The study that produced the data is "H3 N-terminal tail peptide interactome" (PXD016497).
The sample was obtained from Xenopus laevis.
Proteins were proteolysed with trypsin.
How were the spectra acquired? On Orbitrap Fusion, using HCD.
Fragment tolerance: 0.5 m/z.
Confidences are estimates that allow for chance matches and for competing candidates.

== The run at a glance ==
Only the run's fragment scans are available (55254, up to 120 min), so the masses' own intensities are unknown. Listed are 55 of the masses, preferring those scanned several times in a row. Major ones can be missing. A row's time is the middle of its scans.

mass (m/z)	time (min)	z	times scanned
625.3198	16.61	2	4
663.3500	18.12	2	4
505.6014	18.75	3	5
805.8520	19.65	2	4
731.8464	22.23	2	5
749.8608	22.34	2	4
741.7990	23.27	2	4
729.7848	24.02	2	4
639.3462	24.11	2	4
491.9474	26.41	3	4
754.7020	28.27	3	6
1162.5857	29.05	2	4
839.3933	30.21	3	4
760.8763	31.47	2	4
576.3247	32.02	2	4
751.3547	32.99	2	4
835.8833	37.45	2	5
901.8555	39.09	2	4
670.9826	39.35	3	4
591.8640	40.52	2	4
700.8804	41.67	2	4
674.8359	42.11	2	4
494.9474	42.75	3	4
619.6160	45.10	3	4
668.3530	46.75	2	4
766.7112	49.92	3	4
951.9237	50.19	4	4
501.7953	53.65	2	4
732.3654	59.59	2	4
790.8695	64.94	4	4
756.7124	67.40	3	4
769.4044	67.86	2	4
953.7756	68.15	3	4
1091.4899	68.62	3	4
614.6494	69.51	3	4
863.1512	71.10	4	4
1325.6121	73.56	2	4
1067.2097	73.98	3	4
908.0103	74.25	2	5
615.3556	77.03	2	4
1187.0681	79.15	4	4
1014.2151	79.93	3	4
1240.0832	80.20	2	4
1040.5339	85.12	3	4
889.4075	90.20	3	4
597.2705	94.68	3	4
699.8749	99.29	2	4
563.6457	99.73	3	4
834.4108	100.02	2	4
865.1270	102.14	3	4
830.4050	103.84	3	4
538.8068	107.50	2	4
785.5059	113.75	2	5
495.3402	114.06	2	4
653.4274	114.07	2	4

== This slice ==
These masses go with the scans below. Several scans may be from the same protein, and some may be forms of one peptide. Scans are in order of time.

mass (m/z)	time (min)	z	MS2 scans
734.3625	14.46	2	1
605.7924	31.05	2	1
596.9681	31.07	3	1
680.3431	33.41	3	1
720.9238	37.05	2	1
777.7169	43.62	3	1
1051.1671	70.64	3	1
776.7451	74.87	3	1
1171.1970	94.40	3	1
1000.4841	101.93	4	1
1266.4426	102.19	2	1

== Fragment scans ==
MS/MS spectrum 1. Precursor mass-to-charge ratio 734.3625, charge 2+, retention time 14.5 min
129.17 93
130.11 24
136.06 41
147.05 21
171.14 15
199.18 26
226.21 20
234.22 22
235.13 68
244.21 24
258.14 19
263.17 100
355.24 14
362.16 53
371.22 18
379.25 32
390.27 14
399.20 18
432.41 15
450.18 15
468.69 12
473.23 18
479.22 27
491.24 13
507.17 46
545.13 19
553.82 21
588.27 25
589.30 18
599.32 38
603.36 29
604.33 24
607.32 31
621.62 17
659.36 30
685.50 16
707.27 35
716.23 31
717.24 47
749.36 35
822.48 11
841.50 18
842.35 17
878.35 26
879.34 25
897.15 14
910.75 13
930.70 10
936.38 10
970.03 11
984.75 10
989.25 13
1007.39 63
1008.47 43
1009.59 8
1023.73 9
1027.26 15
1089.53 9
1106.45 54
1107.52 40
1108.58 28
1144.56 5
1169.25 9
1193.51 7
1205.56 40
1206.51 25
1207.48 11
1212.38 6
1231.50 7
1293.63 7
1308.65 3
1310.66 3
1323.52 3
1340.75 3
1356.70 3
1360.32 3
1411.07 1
Assignments: 147.05 = y1, 749.36 = y6, 878.35 = y7, 1007.39 = y8, 1106.45 = y9, 553.82 = y9^2+, 1205.56 = y10, 603.36 = y10^2+, 263.17 = b2, 362.16 = b3, 258.14 = y2-H2O, 235.13 = a2, 1293.63 = a11, 136.06 = Y immonium, 1008.47 = y8 M+1, 1107.52 = y9 M+1, 1206.51 = y10 M+1
Best match: VYVVEEGMEREK
Assignment confidence: 0.99

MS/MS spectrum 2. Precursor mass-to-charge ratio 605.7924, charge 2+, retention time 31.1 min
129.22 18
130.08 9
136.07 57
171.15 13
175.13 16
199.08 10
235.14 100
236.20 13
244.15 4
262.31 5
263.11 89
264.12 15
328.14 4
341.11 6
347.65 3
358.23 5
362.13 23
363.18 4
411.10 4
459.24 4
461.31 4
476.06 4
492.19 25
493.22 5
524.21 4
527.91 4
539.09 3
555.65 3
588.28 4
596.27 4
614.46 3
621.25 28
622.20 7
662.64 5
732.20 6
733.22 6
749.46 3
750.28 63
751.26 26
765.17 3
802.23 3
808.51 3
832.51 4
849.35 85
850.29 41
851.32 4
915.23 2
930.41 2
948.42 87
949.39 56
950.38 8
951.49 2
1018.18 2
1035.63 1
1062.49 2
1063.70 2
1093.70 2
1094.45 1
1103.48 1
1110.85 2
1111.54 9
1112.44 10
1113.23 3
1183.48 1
Relative to scan 1, the neutral mass is about 257.14 Da lighter. Recurring here: scan 1's b2 and b3. Shifted by that mass: scan 1's y6 to 492.19 (y4 here), y7 to 621.25 (y5 here), y8 to 750.28 (y6 here), y9 to 849.35 (y7 here), y10 to 948.42 (y8 here).
Assignments: 175.13 = y1, 492.19 = y4, 621.25 = y5, 750.28 = y6, 849.35 = y7, 948.42 = y8, 1111.54 = y9, 263.11 = b2, 362.13 = b3, 461.31 = b4, 732.20 = y6-H2O, 733.22 = y6-NH3, 930.41 = y8-H2O, 1094.45 = y9-NH3, 235.14 = a2, 136.07 = Y immonium, 363.18 = b3 M+1, 493.22 = y4 M+1, 622.20 = y5 M+1, 751.26 = y6 M+1, 850.29 = y7 M+1, 949.39 = y8 M+1
Best match: VYVVEEGMER
Assignment confidence: 0.99

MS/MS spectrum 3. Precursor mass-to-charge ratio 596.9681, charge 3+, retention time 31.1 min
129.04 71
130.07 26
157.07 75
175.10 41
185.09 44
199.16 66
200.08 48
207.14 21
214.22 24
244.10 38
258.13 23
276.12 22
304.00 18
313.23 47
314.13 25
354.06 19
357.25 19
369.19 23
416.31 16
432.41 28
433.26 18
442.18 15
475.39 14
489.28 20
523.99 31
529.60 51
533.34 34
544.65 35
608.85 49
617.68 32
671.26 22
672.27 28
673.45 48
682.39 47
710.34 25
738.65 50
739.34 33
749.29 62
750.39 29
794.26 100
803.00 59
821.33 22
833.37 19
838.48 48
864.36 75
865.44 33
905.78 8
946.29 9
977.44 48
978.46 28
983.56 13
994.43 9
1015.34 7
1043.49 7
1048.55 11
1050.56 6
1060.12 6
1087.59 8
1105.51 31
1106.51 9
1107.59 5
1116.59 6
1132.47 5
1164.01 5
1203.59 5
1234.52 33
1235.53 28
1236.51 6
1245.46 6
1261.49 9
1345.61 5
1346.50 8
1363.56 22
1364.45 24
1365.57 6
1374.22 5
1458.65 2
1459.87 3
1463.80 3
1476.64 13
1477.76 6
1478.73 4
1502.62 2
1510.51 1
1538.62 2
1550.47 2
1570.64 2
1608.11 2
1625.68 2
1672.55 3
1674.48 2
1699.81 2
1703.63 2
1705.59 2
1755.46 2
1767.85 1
Assignments: 175.10 = y1, 304.00 = y2, 533.34 = y4, 749.29 = y6, 864.36 = y7, 977.44 = y8, 489.28 = y8^2+, 1105.51 = y9, 369.19 = y9^3+, 1234.52 = y10, 617.68 = y10^2+, 1363.56 = y11, 682.39 = y11^2+, 1476.64 = y12, 738.65 = y12^2+, 803.00 = y13^2+, 838.48 = y14^2+, 185.09 = b2, 313.23 = b3, 1345.61 = y11-H2O, 1458.65 = y12-H2O, 157.07 = a2 or y1-H2O, 432.41 = y3 or y7^2+, 750.39 = y6 M+1, 865.44 = y7 M+1, 978.46 = y8 M+1, 1106.51 = y9 M+1, 1235.53 = y10 M+1, 1364.45 = y11 M+1, 1477.76 = y12 M+1
Best match: IAQLEEQLDSETKER
Assignment confidence: 0.99

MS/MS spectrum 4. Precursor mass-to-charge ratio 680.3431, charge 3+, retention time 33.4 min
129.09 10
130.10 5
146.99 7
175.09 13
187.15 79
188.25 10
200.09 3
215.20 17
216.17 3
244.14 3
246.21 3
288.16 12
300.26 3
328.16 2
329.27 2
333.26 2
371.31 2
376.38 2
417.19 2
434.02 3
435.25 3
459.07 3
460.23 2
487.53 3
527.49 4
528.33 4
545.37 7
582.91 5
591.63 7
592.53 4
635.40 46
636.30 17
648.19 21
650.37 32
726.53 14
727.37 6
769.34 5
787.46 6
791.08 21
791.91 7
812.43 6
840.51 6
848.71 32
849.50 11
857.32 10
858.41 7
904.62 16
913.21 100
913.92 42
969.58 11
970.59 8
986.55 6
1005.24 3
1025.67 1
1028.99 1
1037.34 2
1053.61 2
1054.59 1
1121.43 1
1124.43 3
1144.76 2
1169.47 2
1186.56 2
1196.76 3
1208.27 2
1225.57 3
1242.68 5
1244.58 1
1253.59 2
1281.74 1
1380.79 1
Assignments: 175.09 = y1, 288.16 = y2, 417.19 = y3, 545.37 = y4, 857.32 = y7, 986.55 = y8, 1380.79 = y11, 726.53 = y12^2+, 791.08 = y13^2+, 848.71 = y14^2+, 913.21 = y15^2+, 969.58 = y16^2+, 215.20 = b2, 1053.61 = b9, 1253.59 = b11, 528.33 = y4-NH3, 769.34 = y6-NH3, 582.91 = b10-H2O^2+, 187.15 = a2, 858.41 = y7 M+1
Best match: TLEDEARTHEAQIQEIR
Assignment confidence: 0.99

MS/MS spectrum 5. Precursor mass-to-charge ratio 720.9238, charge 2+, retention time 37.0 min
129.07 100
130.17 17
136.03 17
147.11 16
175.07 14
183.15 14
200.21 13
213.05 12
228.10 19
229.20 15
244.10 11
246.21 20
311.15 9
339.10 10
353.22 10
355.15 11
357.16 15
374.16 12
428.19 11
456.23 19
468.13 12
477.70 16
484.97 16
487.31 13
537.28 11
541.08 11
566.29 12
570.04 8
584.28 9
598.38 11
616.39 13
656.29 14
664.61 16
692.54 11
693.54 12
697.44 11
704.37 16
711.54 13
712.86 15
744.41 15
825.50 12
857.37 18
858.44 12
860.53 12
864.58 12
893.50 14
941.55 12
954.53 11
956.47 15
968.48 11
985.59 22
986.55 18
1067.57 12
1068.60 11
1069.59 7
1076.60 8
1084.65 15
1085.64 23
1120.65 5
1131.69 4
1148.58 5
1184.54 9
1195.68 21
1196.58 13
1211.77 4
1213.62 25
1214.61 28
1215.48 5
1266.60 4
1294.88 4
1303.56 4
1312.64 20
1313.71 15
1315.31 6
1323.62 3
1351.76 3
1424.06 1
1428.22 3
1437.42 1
Assignments: 147.11 = y1, 246.21 = y2, 374.16 = y3, 487.31 = y4, 616.39 = y5, 744.41 = y6, 857.37 = y7, 985.59 = y8, 1084.65 = y9, 1213.62 = y10, 1312.64 = y11, 228.10 = b2, 357.16 = b3, 456.23 = b4, 584.28 = b5, 697.44 = b6, 825.50 = b7, 954.53 = b8, 1067.57 = b9, 1195.68 = b10, 129.07 = y1-H2O, 968.48 = y8-NH3, 339.10 = b3-H2O, 566.29 = b5-H2O, 200.21 = a2, 428.19 = a4, 858.44 = y7 M+1, 1068.60 = b9 M+1, 1313.71 = y11 M+1
Best match: KVEVQLQELQVK
Assignment confidence: 0.99

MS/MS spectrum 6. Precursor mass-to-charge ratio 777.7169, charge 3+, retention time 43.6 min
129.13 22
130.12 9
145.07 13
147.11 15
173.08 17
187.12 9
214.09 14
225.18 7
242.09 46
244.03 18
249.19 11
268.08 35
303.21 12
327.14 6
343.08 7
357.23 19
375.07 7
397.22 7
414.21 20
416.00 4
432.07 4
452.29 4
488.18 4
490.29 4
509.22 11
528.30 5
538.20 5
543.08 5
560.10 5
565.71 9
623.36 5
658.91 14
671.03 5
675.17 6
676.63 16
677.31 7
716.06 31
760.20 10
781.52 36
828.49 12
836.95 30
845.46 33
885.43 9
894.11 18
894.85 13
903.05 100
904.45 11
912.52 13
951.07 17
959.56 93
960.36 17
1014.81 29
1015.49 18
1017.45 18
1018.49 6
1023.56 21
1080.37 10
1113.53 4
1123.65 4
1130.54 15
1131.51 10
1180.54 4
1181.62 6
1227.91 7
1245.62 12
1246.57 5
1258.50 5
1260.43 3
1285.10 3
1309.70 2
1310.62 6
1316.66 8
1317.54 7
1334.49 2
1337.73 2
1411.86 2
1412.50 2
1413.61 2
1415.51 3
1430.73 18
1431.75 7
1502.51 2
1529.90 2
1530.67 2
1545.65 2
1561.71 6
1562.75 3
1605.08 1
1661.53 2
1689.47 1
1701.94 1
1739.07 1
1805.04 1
Assignments: 147.11 = y1, 452.29 = y8^2+, 1017.45 = y9, 565.71 = y10^2+, 1245.62 = y11, 623.36 = y11^2+, 1316.66 = y12, 658.91 = y12^2+, 1430.73 = y13, 716.06 = y13^2+, 1561.71 = y14, 781.52 = y14^2+, 845.46 = y15^2+, 903.05 = y16^2+, 959.56 = y17^2+, 1023.56 = y18^2+, 1080.37 = y19^2+, 173.08 = b2, 414.21 = b4, 1015.49 = b9, 129.13 = y1-H2O, 885.43 = y8-H2O, 1113.53 = y10-NH3, 894.11 = y16-H2O^2+, 268.08 = b3-H2O, 397.22 = b4-NH3, 145.07 = a2, 509.22 = y9^2+ or b5-H2O, 1130.54 = y10 or y20^2+, 1018.49 = y9 M+1, 1246.57 = y11 M+1, 1317.54 = y12 M+1, 1431.75 = y13 M+1, 1562.75 = y14 M+1
Best match: ATLQIDQMNADLNAERSNAQK
Assignment confidence: 0.99

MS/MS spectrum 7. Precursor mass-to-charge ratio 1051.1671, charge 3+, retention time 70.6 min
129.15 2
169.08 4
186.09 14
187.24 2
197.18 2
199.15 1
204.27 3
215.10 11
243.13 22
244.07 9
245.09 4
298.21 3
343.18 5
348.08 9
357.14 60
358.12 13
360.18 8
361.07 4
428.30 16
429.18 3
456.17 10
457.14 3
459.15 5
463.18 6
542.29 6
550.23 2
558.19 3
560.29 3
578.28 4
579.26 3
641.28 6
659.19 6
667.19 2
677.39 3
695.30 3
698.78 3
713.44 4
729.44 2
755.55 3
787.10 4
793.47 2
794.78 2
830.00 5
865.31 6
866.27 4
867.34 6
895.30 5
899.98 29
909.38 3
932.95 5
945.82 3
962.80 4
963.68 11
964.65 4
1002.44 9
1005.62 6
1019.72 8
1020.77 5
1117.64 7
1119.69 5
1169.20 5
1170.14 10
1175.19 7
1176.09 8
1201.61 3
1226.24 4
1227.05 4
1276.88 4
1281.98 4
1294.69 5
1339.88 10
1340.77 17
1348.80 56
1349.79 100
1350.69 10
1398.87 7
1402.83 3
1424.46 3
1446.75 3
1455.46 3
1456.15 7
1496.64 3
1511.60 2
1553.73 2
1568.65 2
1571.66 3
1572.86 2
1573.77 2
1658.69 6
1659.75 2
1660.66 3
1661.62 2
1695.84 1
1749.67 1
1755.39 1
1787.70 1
Assignments: 348.08 = y4, 463.18 = y5, 578.28 = y6, 677.39 = y7, 865.31 = y9, 1002.44 = y10, 1201.61 = y12, 1571.66 = y16, 1658.69 = y17, 830.00 = y17^2+, 1787.70 = y18, 962.80 = y19^2+, 1119.69 = y22^2+, 1169.20 = y23^2+, 1348.80 = y26^2+, 243.13 = b2, 357.14 = b3, 456.17 = b4, 1402.83 = b26^2+, 186.09 = y2-H2O, 560.29 = y6-H2O, 659.19 = y7-H2O, 1339.88 = y26-H2O^2+, 215.10 = a2, 428.30 = a4, 358.12 = b3 M+1, 457.14 = b4 M+1, 866.27 = y9 M+1, 1659.75 = y17 M+1
Best match: IENVPFDVTVLHESPAMAAQHGMVDDGSGK
Assignment confidence: 0.99

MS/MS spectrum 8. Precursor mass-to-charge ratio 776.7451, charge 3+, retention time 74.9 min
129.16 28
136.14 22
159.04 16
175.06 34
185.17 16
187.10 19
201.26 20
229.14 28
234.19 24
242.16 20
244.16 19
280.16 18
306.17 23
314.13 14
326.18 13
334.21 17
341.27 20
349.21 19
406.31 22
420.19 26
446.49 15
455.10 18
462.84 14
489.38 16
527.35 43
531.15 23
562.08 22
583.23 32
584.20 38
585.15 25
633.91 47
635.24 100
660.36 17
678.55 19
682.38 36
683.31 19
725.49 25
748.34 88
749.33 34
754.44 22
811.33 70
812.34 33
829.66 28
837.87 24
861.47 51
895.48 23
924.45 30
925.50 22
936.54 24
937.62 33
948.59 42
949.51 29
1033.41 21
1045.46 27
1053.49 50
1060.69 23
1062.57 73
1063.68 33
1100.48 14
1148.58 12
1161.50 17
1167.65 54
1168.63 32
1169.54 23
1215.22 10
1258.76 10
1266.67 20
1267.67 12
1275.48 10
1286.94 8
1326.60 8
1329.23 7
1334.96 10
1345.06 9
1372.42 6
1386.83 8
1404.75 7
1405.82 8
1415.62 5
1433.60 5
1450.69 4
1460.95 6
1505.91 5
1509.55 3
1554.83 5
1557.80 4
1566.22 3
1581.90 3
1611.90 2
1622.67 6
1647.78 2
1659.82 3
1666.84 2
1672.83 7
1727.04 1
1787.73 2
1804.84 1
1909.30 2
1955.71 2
Assignments: 234.19 = y2, 349.21 = y3, 175.06 = y3^2+, 420.19 = y4, 635.24 = y6, 748.34 = y7, 861.47 = y8, 948.59 = y9, 1062.57 = y10, 1161.50 = y11, 1275.48 = y12, 1404.75 = y13, 937.62 = y17^2+, 455.10 = b4, 583.23 = b5, 682.38 = b6, 811.33 = b7, 406.31 = b7^2+, 924.45 = b8, 462.84 = b8^2+, 1053.49 = b9, 527.35 = b9^2+, 1167.65 = b10, 584.20 = b10^2+, 1266.67 = b11, 633.91 = b11^2+, 531.15 = y5-NH3, 1045.46 = y10-NH3, 1450.69 = b13-NH3, 725.49 = b13-H2O^2+, 314.13 = a3, 683.31 = b6 M+1, 749.33 = y7 M+1, 812.34 = b7 M+1, 925.50 = b8 M+1, 949.51 = y9 M+1, 1063.68 = y10 M+1, 1168.63 = b10 M+1, 1267.67 = b11 M+1
Best match: ANRLQVELENVNSLLSQADSK
Assignment confidence: 0.99

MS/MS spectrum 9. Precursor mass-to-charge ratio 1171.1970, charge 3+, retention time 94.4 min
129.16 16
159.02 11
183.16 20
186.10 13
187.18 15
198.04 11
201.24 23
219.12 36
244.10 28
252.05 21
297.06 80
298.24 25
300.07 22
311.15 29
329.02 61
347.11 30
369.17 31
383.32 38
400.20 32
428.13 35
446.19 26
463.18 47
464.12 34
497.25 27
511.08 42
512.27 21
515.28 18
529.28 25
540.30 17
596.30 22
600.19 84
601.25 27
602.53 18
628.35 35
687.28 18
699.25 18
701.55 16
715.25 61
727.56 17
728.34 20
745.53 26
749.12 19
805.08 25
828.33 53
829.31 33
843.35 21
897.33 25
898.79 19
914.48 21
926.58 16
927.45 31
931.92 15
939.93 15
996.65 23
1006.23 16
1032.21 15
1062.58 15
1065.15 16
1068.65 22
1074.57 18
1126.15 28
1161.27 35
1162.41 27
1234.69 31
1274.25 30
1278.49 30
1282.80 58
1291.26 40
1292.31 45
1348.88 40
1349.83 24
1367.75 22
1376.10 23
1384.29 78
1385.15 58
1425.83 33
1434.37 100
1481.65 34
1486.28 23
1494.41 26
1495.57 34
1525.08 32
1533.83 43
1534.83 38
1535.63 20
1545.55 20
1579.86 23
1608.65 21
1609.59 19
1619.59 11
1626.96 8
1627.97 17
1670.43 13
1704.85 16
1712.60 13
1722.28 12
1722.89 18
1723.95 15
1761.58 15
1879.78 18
Assignments: 463.18 = y5, 600.19 = y6, 715.25 = y7, 828.33 = y8, 927.45 = y9, 1074.57 = y10, 1608.65 = y15, 805.08 = y15^2+, 897.33 = y17^2+, 1879.78 = y18, 699.25 = y20^3+, 1291.26 = y24^2+, 1348.88 = y25^2+, 1384.29 = y26^2+, 1533.83 = y29^2+, 1626.96 = y31^2+, 347.11 = b4, 446.19 = b5, 1525.08 = b29^2+, 186.10 = y2-H2O, 428.13 = b5-H2O, 515.28 = b6-H2O, 129.16 = b2 or y1-H2O, 601.25 = y6 M+1, 829.31 = y8 M+1, 1609.59 = y15 M+1
Best match: GAMSVSLVADQNPFSQSALNSDDCFVLDHGSDGK
Assignment confidence: 0.99

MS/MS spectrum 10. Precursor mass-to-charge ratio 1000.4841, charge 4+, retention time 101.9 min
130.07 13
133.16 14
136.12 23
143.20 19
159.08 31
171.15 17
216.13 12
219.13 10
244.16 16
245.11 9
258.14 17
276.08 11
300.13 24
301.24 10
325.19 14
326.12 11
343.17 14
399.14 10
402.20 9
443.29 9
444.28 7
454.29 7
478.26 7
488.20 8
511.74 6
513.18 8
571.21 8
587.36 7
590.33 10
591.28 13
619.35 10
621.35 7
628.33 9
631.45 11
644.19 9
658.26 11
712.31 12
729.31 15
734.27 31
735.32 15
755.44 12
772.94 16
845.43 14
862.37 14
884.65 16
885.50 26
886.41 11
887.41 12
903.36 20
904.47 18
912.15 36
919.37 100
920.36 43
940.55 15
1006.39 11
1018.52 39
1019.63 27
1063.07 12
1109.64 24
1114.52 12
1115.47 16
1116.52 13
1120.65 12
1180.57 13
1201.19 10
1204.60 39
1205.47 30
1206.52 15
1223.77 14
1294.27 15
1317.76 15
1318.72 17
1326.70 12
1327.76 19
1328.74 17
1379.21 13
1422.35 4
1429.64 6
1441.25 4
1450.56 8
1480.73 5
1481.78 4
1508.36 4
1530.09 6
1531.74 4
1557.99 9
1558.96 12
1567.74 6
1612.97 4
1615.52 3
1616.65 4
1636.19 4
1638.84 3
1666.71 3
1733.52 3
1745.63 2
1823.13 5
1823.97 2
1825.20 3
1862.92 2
Assignments: 276.08 = y2, 590.33 = y5, 734.27 = y7, 862.37 = y8, 919.37 = y9, 1018.52 = y10, 1204.60 = y11, 1317.76 = y12, 1480.73 = y13, 1567.74 = y14, 1638.84 = y15, 912.15 = y17^2+, 171.15 = b2, 300.13 = b3, 399.14 = b4, 628.33 = b6, 729.31 = b7, 887.41 = b9, 1114.52 = b11, 658.26 = b13^2+, 1429.64 = b14, 772.94 = b15^2+, 130.07 = y1-NH3, 258.14 = y2-H2O, 845.43 = y8-NH3, 712.31 = b7-NH3, 1531.74 = b29-H2O^2+, 143.20 = a2, 136.12 = Y immonium, 159.08 = W immonium, 735.32 = y7 M+1, 920.36 = y9 M+1, 1019.63 = y10 M+1, 1205.47 = y11 M+1, 1481.78 = y13 M+1
Best match: AVEVDNTASNLNSNDAFVLTTPSASYLWVGQGSTNVEK
Assignment confidence: 0.99

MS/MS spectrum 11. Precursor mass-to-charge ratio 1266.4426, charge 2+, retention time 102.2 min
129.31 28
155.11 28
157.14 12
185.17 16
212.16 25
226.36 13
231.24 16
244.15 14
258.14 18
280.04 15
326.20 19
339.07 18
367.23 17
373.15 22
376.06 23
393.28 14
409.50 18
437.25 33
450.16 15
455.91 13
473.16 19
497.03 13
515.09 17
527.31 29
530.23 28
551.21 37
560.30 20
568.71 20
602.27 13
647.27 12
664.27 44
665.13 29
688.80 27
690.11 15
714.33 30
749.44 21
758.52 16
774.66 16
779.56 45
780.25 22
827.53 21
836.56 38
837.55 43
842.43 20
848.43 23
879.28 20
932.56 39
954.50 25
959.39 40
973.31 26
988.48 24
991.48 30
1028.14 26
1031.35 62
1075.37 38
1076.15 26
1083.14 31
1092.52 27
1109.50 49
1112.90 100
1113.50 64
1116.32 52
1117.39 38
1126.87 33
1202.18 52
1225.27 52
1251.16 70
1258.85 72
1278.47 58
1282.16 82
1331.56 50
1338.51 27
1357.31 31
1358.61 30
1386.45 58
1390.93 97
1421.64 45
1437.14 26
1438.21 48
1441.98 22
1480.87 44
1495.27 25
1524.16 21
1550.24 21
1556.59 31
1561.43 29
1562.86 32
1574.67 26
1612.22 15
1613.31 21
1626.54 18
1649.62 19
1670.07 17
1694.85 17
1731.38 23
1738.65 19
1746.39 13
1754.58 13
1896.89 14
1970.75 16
Assignments: none
Best match: no reliable match

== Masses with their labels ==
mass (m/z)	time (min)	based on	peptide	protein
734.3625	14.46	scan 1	VYVVEEGMEREK	gsn.S
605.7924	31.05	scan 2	VYVVEEGMER	gsn.S
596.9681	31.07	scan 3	IAQLEEQLDSETKER	a variant or close relative of myh9.L
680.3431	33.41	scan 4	TLEDEARTHEAQIQEIR	a variant or close relative of myh9.L
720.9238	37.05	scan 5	KVEVQLQELQVK	a variant or close relative of myh9.L
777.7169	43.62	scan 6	ATLQIDQMNADLNAERSNAQK	a variant or close relative of myh9.L
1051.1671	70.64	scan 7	IENVPFDVTVLHESPAMAAQHGMVDDGSGK	gsn.S
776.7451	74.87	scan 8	ANRLQVELENVNSLLSQADSK	a variant or close relative of myh9.L
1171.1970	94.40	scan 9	GAMSVSLVADQNPFSQSALNSDDCFVLDHGSDGK	gsn.S
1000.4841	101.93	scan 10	AVEVDNTASNLNSNDAFVLTTPSASYLWVGQGSTNVEK	gsn.S
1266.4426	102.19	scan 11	unlabelled	-

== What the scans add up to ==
- Scans 1, 2, 7, 9 and 10: 5 peptides of Gelsolin (gsn.S, A0A8J0TN99). These scans cover residues 223-234, 273-306, 382-411 and 548-585 of its 751 residues.
- Scans 3, 4, 5, 6 and 8: 5 peptides of Myosin-9 (myh9.L, O93522) or of its close relatives.